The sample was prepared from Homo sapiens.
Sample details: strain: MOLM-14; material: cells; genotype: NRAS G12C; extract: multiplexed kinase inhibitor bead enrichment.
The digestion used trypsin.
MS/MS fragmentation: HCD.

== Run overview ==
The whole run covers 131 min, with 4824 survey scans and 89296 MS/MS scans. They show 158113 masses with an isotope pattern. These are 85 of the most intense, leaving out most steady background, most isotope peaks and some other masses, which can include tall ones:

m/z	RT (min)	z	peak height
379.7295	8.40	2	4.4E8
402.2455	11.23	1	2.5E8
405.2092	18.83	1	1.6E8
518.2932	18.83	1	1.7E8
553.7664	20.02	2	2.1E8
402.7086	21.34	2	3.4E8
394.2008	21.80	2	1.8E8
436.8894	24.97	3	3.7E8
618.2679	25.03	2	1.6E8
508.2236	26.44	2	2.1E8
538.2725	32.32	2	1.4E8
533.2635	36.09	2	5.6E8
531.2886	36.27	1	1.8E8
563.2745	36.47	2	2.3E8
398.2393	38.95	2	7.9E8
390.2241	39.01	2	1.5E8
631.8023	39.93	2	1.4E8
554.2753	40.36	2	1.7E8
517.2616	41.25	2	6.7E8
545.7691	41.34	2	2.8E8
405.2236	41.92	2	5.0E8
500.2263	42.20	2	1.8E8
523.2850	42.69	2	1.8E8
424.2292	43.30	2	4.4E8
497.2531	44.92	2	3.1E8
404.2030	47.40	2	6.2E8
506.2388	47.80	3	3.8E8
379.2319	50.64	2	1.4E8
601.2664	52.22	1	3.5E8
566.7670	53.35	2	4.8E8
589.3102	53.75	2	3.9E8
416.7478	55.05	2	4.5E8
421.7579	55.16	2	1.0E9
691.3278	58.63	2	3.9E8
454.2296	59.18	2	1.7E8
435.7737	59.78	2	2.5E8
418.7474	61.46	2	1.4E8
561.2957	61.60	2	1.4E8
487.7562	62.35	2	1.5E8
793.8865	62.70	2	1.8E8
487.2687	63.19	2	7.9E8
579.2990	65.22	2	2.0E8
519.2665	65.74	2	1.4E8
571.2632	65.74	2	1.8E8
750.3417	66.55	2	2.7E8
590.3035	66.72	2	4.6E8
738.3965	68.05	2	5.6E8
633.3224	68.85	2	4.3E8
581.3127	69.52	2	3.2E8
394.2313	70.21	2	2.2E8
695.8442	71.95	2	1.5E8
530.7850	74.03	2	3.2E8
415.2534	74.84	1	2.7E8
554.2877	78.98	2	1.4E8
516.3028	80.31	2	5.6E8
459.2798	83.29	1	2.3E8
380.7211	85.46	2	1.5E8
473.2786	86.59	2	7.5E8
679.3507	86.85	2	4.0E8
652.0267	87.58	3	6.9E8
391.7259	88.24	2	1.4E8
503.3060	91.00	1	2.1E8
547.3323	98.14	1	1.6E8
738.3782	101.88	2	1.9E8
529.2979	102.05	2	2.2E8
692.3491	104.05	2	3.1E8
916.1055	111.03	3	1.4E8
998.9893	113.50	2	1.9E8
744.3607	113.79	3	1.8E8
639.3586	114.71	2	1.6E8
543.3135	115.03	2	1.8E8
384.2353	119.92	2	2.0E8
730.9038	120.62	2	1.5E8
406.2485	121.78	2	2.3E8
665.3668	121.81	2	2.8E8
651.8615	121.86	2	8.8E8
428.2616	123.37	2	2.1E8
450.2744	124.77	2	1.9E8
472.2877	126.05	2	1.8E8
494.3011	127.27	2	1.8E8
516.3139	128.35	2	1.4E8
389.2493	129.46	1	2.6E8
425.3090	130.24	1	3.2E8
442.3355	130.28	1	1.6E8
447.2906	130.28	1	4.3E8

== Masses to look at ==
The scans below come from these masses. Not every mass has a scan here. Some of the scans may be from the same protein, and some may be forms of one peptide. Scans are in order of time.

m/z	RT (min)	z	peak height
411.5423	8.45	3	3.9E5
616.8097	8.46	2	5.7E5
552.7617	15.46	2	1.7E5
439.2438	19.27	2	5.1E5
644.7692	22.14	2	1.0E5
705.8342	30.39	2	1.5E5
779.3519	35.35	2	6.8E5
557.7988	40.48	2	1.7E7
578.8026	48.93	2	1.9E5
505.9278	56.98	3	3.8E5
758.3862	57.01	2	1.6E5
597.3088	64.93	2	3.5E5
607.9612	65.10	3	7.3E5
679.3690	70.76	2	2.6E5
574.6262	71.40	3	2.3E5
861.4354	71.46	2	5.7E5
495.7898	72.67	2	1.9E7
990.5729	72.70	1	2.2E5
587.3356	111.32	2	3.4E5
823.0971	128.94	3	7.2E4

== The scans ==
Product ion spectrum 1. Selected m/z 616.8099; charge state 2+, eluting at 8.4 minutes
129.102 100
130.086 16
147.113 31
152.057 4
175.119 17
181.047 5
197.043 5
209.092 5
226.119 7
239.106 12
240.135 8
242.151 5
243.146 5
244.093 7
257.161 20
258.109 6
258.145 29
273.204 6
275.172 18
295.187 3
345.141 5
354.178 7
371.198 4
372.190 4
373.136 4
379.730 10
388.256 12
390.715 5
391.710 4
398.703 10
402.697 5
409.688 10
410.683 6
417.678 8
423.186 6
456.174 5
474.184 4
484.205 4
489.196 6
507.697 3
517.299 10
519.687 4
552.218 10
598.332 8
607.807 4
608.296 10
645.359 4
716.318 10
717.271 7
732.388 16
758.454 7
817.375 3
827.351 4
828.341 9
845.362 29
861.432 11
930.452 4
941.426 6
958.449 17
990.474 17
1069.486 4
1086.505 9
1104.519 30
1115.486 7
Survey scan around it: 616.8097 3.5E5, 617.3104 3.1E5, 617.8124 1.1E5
Candidate sequences:
  KNEESQEIQK (prob. 0.99)
Protein: Rho-associated protein kinase 2 (ROCK2, O75116)
Annotation: 129.102 y_1-H2O | 130.086 y_1-NH3 | 147.113 y_1 | 226.119 b_2-NH3 | 242.151 internal IQ | 243.146 b_2 | 244.093 internal NE | 257.161 y_2-H2O | 258.109 internal QE | 258.145 y_2-NH3 | 275.172 y_2 | 345.141 internal ESQ | 354.178 b_3-H2O | 372.190 b_3 | 373.136 internal NEE | 388.256 y_3 | 423.186 b_7^2+ | 474.184 internal EESQ | 484.205 b_4-NH3 | 517.299 y_4 | 607.807 p-H2O^2+ | 608.296 p-NH3^2+ | 645.359 y_5 | 716.318 b_6 | 732.388 y_6 | 817.375 a_7 | 827.351 b_7-H2O | 828.341 b_7-NH3 | 845.362 b_7 | 861.432 y_7 | 930.452 a_8 | 941.426 b_8-NH3 | 958.449 b_8 | 990.474 y_8 | 1069.486 b_9-NH3 | 1086.505 b_9 | 1104.519 y_9

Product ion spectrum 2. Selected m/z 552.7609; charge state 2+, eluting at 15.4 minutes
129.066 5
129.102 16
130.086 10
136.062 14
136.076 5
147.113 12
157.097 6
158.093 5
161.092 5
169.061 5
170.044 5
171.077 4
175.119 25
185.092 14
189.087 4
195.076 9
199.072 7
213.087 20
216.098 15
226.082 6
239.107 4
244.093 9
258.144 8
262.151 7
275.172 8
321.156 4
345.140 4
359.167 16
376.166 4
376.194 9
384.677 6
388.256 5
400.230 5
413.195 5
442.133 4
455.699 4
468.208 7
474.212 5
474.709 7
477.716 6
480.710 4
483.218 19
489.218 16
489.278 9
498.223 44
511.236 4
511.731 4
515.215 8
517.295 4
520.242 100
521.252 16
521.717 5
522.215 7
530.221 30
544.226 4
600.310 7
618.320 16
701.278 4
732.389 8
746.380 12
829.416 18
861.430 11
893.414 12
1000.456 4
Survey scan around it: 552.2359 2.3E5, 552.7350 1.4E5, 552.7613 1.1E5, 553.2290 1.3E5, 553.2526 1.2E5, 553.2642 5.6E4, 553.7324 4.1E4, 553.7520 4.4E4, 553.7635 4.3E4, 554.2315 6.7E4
Relative to scan 1, the neutral mass is about 128.10 Da lighter. Shared peaks include scan 1's y_1, y_2, y_3, y_4, y_6 and y_7. Shifted by that mass: that scan's b_3 to 244.093 (b_2 here).
Candidate sequences:
  NEESQEIQK (prob. 0.90)
Protein: Rho-associated protein kinase 2 (ROCK2, O75116)
Annotation: 129.102 y_1-H2O | 130.086 y_1-NH3 | 147.113 y_1 | 216.098 a_2 | 226.082 b_2-H2O | 244.093 b_2 | 258.144 y_2-NH3 | 275.172 y_2 | 345.140 a_3 | 388.256 y_3 | 517.295 y_4 | 732.389 y_6 | 861.430 y_7

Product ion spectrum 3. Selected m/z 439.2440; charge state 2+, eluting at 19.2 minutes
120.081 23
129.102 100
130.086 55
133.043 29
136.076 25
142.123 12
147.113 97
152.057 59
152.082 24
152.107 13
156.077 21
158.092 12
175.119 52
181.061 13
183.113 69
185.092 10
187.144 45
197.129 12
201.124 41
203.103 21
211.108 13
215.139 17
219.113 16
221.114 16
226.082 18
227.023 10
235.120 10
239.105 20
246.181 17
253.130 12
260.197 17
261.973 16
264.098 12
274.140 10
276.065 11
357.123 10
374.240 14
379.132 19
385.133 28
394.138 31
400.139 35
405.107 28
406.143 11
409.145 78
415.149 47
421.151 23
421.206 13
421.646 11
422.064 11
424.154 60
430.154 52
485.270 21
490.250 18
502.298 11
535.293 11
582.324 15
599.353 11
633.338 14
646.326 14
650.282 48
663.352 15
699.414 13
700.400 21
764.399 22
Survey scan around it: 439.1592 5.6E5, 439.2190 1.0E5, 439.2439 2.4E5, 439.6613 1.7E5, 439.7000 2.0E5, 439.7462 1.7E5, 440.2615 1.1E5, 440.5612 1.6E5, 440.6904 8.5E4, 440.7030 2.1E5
Candidate sequences:
  LTQQM(+15.99)IK (prob. 0.99)
Protein: Rho-associated protein kinase 2 (ROCK2, O75116)
Annotation: 129.102 y_1-H2O | 130.086 y_1-NH3 | 147.113 y_1 | 187.144 a_2 | 197.129 b_2-H2O | 215.139 b_2 | 260.197 y_2 | 535.293 y_4 | 599.353 y_5-CH4SO | 646.326 y_5-NH3 | 663.352 y_5 | 700.400 y_6-CH4SO | 764.399 y_6

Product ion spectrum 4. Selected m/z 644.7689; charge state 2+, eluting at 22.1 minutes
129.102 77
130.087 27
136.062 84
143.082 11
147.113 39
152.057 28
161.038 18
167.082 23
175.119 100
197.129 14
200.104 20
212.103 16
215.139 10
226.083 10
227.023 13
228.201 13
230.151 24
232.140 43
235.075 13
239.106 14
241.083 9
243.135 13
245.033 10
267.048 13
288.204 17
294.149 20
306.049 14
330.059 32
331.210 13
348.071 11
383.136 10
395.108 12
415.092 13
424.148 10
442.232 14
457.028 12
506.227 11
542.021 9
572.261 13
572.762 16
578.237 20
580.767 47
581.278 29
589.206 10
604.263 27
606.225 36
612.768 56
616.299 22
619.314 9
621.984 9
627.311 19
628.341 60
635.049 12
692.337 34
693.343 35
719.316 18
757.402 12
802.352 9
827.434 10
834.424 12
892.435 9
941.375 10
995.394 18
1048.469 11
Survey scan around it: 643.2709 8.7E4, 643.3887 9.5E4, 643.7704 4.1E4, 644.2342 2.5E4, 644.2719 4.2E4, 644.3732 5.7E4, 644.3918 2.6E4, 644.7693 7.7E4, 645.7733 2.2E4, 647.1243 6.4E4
Candidate sequences:
  (-17.03)-QENNHLM(+15.99)EM(+15.99)K (prob. 0.90)
Protein: Rho-associated protein kinase 2 (ROCK2, O75116)
Annotation: 129.102 y_1-H2O | 130.087 y_1-NH3 | 147.113 y_1 | 230.151 y_2-CH4SO | 241.083 b_2 | 294.149 y_2 | 506.227 y_4-CH4SO | 578.237 a_5 | 589.206 b_5-NH3 | 606.225 b_5 | 612.768 p-CH4SO^2+ | 619.314 y_5-CH4SO | 719.316 b_6 | 802.352 y_6-H2O | 995.394 b_8 | 1048.469 y_8

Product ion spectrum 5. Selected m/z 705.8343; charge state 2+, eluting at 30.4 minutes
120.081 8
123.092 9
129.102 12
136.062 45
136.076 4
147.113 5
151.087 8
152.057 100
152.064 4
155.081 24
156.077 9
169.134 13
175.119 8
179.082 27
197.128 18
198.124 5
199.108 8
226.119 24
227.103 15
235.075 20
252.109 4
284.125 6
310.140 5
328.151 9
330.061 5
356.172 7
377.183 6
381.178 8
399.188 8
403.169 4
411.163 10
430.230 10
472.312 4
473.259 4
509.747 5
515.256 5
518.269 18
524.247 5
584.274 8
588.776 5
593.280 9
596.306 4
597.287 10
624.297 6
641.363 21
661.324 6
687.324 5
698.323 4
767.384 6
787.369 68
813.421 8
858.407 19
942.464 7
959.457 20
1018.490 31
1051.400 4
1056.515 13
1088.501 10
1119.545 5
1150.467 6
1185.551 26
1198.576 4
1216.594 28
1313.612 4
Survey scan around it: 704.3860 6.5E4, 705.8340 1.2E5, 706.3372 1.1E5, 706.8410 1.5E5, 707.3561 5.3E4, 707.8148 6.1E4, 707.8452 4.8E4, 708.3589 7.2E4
Candidate sequences:
  PGAPETAPGDGAGASR (prob. 0.99)
Protein: Rho-associated protein kinase 2 (ROCK2, O75116)
Annotation: 155.081 b_2 | 175.119 y_1 | 198.124 a_3 | 226.119 b_3 | 310.140 internal PET-H2O | 328.151 internal PET | 399.188 internal APET | 518.269 y_6 | 584.274 y_13-H2O^2+ | 593.280 y_13^2+ | 596.306 a_7 | 624.297 b_7 | 787.369 y_9 | 858.407 y_10 | 959.457 y_11 | 1088.501 y_12 | 1185.551 y_13 | 1313.612 y_15

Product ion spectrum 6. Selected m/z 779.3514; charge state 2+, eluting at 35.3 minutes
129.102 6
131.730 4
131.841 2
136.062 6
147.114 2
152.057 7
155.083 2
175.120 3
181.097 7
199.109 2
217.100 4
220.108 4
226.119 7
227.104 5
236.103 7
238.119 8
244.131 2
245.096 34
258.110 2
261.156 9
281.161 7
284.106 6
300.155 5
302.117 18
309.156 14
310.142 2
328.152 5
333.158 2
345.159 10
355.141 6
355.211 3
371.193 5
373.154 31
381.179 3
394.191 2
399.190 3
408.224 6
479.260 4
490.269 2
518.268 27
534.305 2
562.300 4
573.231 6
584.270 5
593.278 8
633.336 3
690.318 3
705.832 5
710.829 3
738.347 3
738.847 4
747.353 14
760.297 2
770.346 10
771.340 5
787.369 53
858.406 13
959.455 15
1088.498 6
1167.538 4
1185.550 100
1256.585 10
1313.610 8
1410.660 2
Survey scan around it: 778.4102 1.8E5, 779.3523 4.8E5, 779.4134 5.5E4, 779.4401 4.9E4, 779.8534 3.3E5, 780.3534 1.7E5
Against scan 5, this peptide measures about 147.03 Da heavier. Shared peaks include scan 5's y_6, y_9, y_10, y_11, y_12, y_13, y_13^2+ and y_15. Moved by the same mass: that scan's b_2 to 302.117 (b_3 here), b_3 to 373.154 (b_4 here), b_7 to 771.340 (b_8 here).
Candidate sequences:
  M(+15.99)PGAPETAPGDGAGASR (prob. 0.99)
Protein: Rho-associated protein kinase 2 (ROCK2, O75116)
Annotation: 155.083 internal PG | 175.120 y_1 | 181.097 b_2-CH4SO | 199.109 internal PE-CO | 217.100 a_2 | 226.119 internal PGA | 227.104 internal PE | 238.119 b_3-CH4SO | 245.096 b_2 | 284.106 b_3-H2O | 302.117 b_3 | 309.156 b_4-CH4SO | 310.142 internal PET-H2O | 328.152 internal PET | 345.159 a_4 | 355.141 b_4-H2O | 373.154 b_4 | 394.191 y_9^2+ | 399.190 internal APET | 518.268 y_6 | 584.270 y_13-H2O^2+ | 593.278 y_13^2+ | 690.318 y_8 | 705.832 y_16^2+ | 747.353 p-CH4SO^2+ | 770.346 p-H2O^2+ | 771.340 b_8 | 787.369 y_9 | 858.406 y_10 | 959.455 y_11 | 1088.498 y_12 | 1167.538 y_13-H2O | 1185.550 y_13 | 1256.585 y_14 | 1313.610 y_15 | 1410.660 y_16

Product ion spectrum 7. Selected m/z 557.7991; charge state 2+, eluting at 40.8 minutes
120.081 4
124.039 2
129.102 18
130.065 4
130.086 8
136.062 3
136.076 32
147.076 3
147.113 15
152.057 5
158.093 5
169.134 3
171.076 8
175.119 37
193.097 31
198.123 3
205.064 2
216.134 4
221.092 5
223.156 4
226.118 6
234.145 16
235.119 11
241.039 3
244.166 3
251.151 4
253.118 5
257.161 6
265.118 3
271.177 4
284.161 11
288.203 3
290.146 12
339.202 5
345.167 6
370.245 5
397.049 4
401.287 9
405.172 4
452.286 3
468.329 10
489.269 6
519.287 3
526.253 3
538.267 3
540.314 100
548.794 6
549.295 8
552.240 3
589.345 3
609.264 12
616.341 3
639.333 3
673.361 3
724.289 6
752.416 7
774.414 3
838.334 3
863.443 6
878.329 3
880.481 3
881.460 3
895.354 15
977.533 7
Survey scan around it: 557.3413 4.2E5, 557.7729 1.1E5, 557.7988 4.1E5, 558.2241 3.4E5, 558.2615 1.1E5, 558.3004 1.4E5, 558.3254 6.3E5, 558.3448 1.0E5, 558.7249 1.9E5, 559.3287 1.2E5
Candidate sequences:
  HPQLLYESK (prob. 0.99)
Protein: Casein kinase I isoform alpha (CSNK1A1, P48729) (or a close relative)
Annotation: 129.102 y_1-H2O | 130.086 y_1-NH3 | 136.076 Imm-Y | 147.113 y_1 | 216.134 y_2-H2O | 234.145 y_2 | 235.119 b_2 | 339.202 internal PQL | 345.167 b_3-H2O | 452.286 internal PQLL | 489.269 y_8^2+ | 526.253 y_4 | 548.794 p-H2O^2+ | 549.295 p-H2O^2+ iso1 | 589.345 b_5 | 639.333 y_5 | 752.416 b_6 | 863.443 b_7-H2O | 880.481 y_7 | 881.460 b_7 | 977.533 y_8

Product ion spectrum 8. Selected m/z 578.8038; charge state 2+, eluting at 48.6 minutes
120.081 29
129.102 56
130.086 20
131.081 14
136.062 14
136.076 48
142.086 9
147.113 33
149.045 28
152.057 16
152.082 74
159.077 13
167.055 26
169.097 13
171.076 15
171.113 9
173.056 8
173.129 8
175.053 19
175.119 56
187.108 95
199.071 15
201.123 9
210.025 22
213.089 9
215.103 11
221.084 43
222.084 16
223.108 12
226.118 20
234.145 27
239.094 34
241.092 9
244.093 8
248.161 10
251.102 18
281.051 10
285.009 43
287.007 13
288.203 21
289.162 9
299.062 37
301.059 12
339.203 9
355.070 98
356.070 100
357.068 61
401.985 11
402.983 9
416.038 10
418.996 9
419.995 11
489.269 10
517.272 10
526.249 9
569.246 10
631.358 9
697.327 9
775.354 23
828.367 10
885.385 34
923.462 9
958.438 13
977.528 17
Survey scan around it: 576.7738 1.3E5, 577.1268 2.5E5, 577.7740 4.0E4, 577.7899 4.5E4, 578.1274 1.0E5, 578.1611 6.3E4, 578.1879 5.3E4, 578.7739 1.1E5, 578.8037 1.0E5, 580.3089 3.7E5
Candidate sequences:
  (+42.01)-HPQLLYESK (prob. 0.45)
Protein: Casein kinase I isoform alpha (CSNK1A1, P48729) (or a close relative), if the peptide is right
Annotation: 129.102 y_1-H2O | 130.086 y_1-NH3 | 136.076 Imm-Y | 147.113 y_1 | 152.082 a_1 | 234.145 y_2 | 489.269 y_8^2+ | 526.249 y_4 | 631.358 b_5 | 923.462 b_7 | 977.528 y_8

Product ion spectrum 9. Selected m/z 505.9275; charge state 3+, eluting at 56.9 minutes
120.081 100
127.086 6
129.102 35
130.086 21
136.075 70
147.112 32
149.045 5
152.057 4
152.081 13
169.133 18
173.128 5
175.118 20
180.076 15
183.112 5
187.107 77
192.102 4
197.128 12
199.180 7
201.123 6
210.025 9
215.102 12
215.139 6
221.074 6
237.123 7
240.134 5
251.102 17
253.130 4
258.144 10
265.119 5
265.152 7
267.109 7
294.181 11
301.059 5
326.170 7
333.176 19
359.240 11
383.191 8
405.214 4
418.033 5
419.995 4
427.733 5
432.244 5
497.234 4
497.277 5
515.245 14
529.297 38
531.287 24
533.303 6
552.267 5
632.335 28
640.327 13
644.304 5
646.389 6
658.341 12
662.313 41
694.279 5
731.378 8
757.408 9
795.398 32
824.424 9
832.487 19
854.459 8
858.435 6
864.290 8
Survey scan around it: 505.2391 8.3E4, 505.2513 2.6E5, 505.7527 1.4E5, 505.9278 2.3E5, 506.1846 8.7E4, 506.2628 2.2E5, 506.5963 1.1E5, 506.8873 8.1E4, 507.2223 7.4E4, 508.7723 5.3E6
Candidate sequences:
  KEQEFPVEPVGEK (prob. 0.99)
Protein: Rho-associated protein kinase 2 (ROCK2, O75116)
Annotation: 120.081 Imm-F | 129.102 y_1-H2O | 130.086 y_1-NH3 | 147.112 y_1 | 240.134 b_2-H2O | 258.144 b_2 | 265.152 y_5^2+ | 326.170 internal PVE | 333.176 y_3 | 383.191 internal EPVG | 427.733 y_8^2+ | 432.244 y_4 | 497.234 b_4-H2O | 515.245 b_4 | 529.297 y_5 | 640.327 y_6-H2O | 644.304 b_5-H2O | 658.341 y_6 | 662.313 b_5 | 757.408 y_7 | 854.459 y_8 | 858.435 b_7

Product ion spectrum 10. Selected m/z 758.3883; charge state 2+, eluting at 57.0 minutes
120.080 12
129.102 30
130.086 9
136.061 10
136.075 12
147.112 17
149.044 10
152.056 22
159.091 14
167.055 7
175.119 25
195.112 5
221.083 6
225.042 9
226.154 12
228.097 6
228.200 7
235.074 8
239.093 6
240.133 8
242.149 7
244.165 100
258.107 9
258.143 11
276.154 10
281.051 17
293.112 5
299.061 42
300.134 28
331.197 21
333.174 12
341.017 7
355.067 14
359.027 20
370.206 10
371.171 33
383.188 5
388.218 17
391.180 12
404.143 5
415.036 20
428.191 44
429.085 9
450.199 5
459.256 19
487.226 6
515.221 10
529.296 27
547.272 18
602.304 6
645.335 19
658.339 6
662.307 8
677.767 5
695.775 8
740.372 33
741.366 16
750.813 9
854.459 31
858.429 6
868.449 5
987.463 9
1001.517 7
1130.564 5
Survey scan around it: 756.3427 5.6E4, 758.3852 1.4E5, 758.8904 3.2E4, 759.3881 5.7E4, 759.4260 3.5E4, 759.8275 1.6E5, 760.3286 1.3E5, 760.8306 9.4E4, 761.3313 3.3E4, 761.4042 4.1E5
Same neutral mass as scan 9, at another charge and at about the same time. Shared peaks include scan 9's b_2, b_5, b_7, y_1, y_3, y_5, y_6 and y_8.
Candidate sequences:
  KEQEFPVEPVGEK (prob. 0.99)
Protein: Rho-associated protein kinase 2 (ROCK2, O75116)
Annotation: 120.080 Imm-F | 129.102 y_1-H2O | 130.086 y_1-NH3 | 147.112 y_1 | 240.133 b_2-H2O | 258.143 b_2 | 276.154 y_2 | 333.174 y_3 | 370.206 y_7-H2O^2+ | 383.188 internal EPVG | 529.296 y_5 | 658.339 y_6 | 662.307 b_5 | 740.372 y_7-NH3 | 854.459 y_8 | 858.429 b_7 | 987.463 b_8 | 1001.517 y_9 | 1130.564 y_10

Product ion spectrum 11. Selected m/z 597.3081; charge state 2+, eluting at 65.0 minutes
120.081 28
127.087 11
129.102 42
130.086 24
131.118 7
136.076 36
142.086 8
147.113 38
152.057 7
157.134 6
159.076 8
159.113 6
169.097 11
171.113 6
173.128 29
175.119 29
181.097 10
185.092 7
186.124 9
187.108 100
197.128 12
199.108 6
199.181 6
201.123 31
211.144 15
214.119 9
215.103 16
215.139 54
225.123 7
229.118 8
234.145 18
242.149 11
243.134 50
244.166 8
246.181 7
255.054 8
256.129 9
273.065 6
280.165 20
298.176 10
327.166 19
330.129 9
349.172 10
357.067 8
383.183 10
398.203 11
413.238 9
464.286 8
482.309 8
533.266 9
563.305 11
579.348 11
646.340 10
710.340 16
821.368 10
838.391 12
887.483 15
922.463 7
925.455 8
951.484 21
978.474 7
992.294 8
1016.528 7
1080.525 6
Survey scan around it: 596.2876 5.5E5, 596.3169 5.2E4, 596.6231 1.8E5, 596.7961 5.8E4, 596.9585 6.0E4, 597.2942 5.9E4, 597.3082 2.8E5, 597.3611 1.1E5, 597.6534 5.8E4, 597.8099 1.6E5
Candidate sequences:
  IELQM(+15.99)TLDSK (prob. 0.99)
Protein: Rho-associated protein kinase 2 (ROCK2, O75116)
Annotation: 129.102 y_1-H2O | 130.086 y_1-NH3 | 147.113 y_1 | 215.139 a_2 | 225.123 b_2-H2O | 234.145 y_2 | 243.134 b_2 | 349.172 y_3 | 563.305 y_5 | 646.340 y_6-CH4SO | 710.340 y_6 | 821.368 y_7-NH3 | 838.391 y_7 | 887.483 y_8-CH4SO | 951.484 y_8 | 1016.528 y_9-CH4SO | 1080.525 y_9

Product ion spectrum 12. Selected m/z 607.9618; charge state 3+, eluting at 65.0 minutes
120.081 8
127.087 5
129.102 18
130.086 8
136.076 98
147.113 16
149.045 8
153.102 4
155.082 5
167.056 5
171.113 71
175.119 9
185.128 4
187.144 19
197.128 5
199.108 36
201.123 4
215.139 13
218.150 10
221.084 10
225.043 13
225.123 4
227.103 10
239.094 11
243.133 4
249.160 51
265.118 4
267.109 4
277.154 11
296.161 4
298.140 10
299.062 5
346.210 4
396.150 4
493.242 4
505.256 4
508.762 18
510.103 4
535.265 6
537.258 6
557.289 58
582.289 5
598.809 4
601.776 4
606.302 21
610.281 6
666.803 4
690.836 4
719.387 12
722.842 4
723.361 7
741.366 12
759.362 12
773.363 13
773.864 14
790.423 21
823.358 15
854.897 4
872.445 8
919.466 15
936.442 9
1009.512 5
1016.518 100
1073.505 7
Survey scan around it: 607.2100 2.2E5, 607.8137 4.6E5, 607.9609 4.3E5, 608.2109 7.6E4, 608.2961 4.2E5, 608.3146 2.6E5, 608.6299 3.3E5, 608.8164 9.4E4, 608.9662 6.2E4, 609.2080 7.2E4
Candidate sequences:
  LYTLEEHLSNEM(+15.99)QAK (prob. 0.99)
Protein: Rho-associated protein kinase 2 (ROCK2, O75116)
Annotation: 129.102 y_1-H2O | 130.086 y_1-NH3 | 136.076 Imm-Y | 147.113 y_1 | 201.123 y_2-NH3 | 218.150 y_2 | 249.160 a_2 | 277.154 b_2 | 346.210 y_3 | 396.150 internal EEH | 493.242 y_4 | 505.256 y_9-CH4SO^2+ | 537.258 y_9^2+ | 601.776 y_10^2+ | 690.836 y_12-CH4SO^2+ | 722.842 y_12^2+ | 741.366 y_13-CH4SO^2+ | 759.362 y_7-CH4SO | 773.363 y_13^2+ | 773.864 y_13^2+ iso1 | 823.358 y_7 | 854.897 y_14^2+ | 872.445 y_8-CH4SO | 936.442 y_8 | 1009.512 y_9-CH4SO | 1073.505 y_9
Likely co-fragmented peptide: TPPEAIALC(+57.02)SR/2 at m/z 607.81, with 175.119 y_1 | 199.108 b_2 | 296.161 b_3 | 535.265 y_4 | 606.302 y_5 | 719.387 y_6 | 790.423 y_7 | 919.466 y_8 | 1016.518 y_9

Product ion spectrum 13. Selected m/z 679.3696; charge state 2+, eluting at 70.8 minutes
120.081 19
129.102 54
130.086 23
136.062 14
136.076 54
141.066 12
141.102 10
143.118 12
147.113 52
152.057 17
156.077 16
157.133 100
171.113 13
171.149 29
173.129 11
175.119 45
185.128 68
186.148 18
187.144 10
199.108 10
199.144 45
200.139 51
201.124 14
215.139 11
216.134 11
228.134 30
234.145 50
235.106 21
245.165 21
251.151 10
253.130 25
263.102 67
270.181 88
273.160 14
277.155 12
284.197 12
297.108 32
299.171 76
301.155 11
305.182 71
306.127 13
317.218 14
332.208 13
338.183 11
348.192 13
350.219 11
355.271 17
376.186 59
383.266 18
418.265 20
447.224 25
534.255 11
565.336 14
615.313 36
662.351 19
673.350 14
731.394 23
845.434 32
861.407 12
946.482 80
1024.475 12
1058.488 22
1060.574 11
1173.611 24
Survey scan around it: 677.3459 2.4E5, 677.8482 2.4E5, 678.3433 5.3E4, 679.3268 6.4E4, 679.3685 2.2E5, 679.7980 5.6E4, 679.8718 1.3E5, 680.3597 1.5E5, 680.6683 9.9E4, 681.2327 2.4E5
Candidate sequences:
  AINITNGEEVAVK (prob. 0.99)
Protein: Casein kinase I isoform alpha (CSNK1A1, P48729)
Annotation: 129.102 y_1-H2O | 130.086 y_1-NH3 | 147.113 y_1 | 157.133 a_2 | 185.128 b_2 | 270.181 internal VAV | 299.171 b_3 | 317.218 y_3 | 731.394 y_7 | 845.434 y_8 | 946.482 y_9 | 1173.611 y_11

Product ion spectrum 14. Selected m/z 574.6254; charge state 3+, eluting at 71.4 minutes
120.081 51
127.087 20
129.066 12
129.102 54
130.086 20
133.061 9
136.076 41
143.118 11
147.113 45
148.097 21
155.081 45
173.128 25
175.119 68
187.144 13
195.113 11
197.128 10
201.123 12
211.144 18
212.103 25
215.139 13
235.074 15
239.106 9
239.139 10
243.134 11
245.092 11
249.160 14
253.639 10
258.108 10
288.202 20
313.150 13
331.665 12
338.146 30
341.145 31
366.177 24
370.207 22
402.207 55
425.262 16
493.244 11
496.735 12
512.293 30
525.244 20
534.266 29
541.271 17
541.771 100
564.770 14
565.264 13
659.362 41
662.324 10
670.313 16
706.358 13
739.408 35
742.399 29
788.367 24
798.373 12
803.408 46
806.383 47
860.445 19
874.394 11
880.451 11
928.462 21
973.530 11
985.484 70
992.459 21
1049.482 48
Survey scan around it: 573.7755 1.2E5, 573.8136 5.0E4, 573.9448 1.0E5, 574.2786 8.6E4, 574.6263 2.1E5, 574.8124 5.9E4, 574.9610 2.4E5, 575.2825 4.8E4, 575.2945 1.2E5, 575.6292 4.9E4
Candidate sequences:
  (+42.01)-AHSPVQSGLPGM(+15.99)QNLK (prob. 0.99)
Protein: Isoform A of Serine/threonine-protein kinase 24 (STK24, Q9Y6E0-2)
Annotation: 129.102 y_1-H2O | 130.086 y_1-NH3 | 147.113 y_1 | 331.665 b_6^2+ | 338.146 b_3 | 366.177 b_7-H2O^2+ | 370.207 y_7-CH4SO^2+ | 402.207 y_7^2+ | 534.266 b_5 | 662.324 b_6 | 706.358 y_6 | 739.408 y_7-CH4SO | 803.408 y_7 | 806.383 b_8

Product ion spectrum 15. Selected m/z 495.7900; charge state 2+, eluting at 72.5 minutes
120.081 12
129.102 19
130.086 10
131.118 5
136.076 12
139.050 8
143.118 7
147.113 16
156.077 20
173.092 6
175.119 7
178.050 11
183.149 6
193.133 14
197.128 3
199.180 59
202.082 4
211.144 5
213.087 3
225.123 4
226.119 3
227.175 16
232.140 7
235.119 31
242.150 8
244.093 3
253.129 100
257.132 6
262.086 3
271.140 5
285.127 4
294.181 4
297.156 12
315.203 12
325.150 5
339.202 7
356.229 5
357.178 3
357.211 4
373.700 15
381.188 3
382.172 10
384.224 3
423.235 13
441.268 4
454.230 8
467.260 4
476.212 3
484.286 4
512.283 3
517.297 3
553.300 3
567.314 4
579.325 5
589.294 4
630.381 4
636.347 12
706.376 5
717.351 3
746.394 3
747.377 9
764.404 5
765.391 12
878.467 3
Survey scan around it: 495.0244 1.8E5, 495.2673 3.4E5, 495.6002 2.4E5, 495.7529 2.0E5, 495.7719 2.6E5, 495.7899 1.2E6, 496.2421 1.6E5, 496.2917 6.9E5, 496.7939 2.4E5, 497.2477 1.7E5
Candidate sequences:
  ILQGGVGIPH (prob. 0.99)
Protein: Casein kinase I isoform alpha (CSNK1A1, P48729) (or a close relative)
Annotation: 156.077 y_1 | 199.180 a_2 | 227.175 b_2 | 235.119 y_2-H2O | 253.129 y_2 | 271.140 internal GGVG | 423.235 y_4 | 579.325 y_6 | 636.347 y_7 | 747.377 y_8-NH3 | 764.404 y_8

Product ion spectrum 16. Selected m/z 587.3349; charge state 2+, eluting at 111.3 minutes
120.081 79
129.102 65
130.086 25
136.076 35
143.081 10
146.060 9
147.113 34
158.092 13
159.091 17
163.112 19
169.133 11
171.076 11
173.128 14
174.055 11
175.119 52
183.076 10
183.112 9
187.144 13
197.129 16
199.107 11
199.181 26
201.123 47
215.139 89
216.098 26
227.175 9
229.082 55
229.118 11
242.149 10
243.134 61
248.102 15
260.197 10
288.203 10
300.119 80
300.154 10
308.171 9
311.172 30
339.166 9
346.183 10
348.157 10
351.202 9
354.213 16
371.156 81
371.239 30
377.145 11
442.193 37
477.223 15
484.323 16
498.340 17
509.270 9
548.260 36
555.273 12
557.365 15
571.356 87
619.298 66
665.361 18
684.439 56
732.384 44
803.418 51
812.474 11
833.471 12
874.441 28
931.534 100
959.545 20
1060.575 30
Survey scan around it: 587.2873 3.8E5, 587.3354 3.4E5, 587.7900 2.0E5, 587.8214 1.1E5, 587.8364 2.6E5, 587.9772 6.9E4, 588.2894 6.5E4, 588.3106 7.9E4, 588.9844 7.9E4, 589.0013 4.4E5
Candidate sequences:
  LEGW(+3.99)LSLPVR (prob. 0.90)
Protein: Rho-associated protein kinase 2 (ROCK2, O75116)
Annotation: 158.092 y_1-NH3 | 159.091 Imm-W | 175.119 y_1 | 215.139 a_2 | 243.134 b_2 | 300.154 b_3 | 354.213 y_3-NH3 | 371.239 y_3 | 377.145 internal EGW(+3.99) | 484.323 y_4 | 571.356 y_5 | 684.439 y_6 | 931.534 y_8 | 1060.575 y_9

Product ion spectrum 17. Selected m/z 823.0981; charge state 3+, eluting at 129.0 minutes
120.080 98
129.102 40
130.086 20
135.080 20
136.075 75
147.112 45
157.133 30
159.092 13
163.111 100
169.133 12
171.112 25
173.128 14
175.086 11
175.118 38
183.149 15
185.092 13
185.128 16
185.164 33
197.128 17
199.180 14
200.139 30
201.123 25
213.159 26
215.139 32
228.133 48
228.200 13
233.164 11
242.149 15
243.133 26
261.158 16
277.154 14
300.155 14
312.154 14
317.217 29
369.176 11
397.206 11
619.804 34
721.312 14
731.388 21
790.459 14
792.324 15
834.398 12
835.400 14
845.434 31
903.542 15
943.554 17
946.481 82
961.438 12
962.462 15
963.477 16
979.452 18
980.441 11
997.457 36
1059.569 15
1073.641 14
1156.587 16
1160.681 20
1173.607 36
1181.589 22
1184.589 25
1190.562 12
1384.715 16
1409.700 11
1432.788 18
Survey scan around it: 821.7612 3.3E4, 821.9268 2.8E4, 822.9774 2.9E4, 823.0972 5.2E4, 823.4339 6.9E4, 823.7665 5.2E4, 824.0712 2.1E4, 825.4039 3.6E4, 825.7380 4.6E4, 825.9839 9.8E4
Compared with scan 13, this peptide measures about 1109.55 Da heavier. Recurring here: that scan's y_1, y_3, y_7, y_8, y_9 and y_11.
Candidate sequences:
  IGSGSFGDIYLAINITNGEEVAVK (prob. 0.99)
Protein: Casein kinase I isoform alpha (CSNK1A1, P48729)
Annotation: 120.080 Imm-F | 129.102 y_1-H2O | 130.086 y_1-NH3 | 136.075 Imm-Y | 147.112 y_1 | 171.112 b_2 | 300.155 internal EVA | 317.217 y_3 | 721.312 b_8 | 731.388 y_7 | 834.398 b_9 | 845.434 y_8 | 946.481 y_9 | 979.452 b_10-H2O | 997.457 b_10 | 1059.569 y_10 | 1156.587 y_11-NH3 | 1173.607 y_11 | 1181.589 b_12

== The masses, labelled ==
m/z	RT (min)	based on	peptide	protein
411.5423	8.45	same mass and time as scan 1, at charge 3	KNEESQEIQK	ROCK2
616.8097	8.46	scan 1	KNEESQEIQK	ROCK2
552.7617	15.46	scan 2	NEESQEIQK	ROCK2
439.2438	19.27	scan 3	LTQQM(+15.99)IK	ROCK2
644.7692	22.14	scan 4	(-17.03)-QENNHLM(+15.99)EM(+15.99)K	ROCK2
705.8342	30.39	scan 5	PGAPETAPGDGAGASR	ROCK2
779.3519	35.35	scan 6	M(+15.99)PGAPETAPGDGAGASR	ROCK2
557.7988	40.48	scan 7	HPQLLYESK	CSNK1A1 (or a close relative)
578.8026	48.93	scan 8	(+42.01)-HPQLLYESK (only a guess)	CSNK1A1 (or a close relative), if the peptide is right
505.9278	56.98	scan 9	KEQEFPVEPVGEK	ROCK2
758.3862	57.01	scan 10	KEQEFPVEPVGEK	ROCK2
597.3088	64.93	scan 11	IELQM(+15.99)TLDSK	ROCK2
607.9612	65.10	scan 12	LYTLEEHLSNEM(+15.99)QAK	ROCK2
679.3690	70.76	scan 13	AINITNGEEVAVK	CSNK1A1
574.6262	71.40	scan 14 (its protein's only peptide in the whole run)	(+42.01)-AHSPVQSGLPGM(+15.99)QNLK	STK24 (rests on one peptide)
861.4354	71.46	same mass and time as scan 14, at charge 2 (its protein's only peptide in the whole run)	(+42.01)-AHSPVQSGLPGM(+15.99)QNLK	STK24 (rests on one peptide)
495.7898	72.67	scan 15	ILQGGVGIPH	CSNK1A1 (or a close relative)
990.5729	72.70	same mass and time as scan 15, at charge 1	ILQGGVGIPH	CSNK1A1 (or a close relative)
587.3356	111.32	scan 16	LEGW(+3.99)LSLPVR	ROCK2
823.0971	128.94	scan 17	IGSGSFGDIYLAINITNGEEVAVK	CSNK1A1

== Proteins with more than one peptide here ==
- Scans 1, 2, 3, 4, 5, 6, 9, 10, 11, 12 and 16: 10 peptides of Rho-associated protein kinase 2 (ROCK2, O75116). These scans cover residues 10-26, 438-447, 449-463, 829-838, 1077-1083, 1103-1112, 1153-1162 and 1240-1252 of its 1388 residues.
- Scans 7, 13, 15 and 17: 4 peptides of Casein kinase I isoform alpha (CSNK1A1, P48729). These scans cover residues 23-46, 54-62 and 66-75 of its 337 residues. 2 of the peptides could also come from a close relative. Scan 8 may belong here too.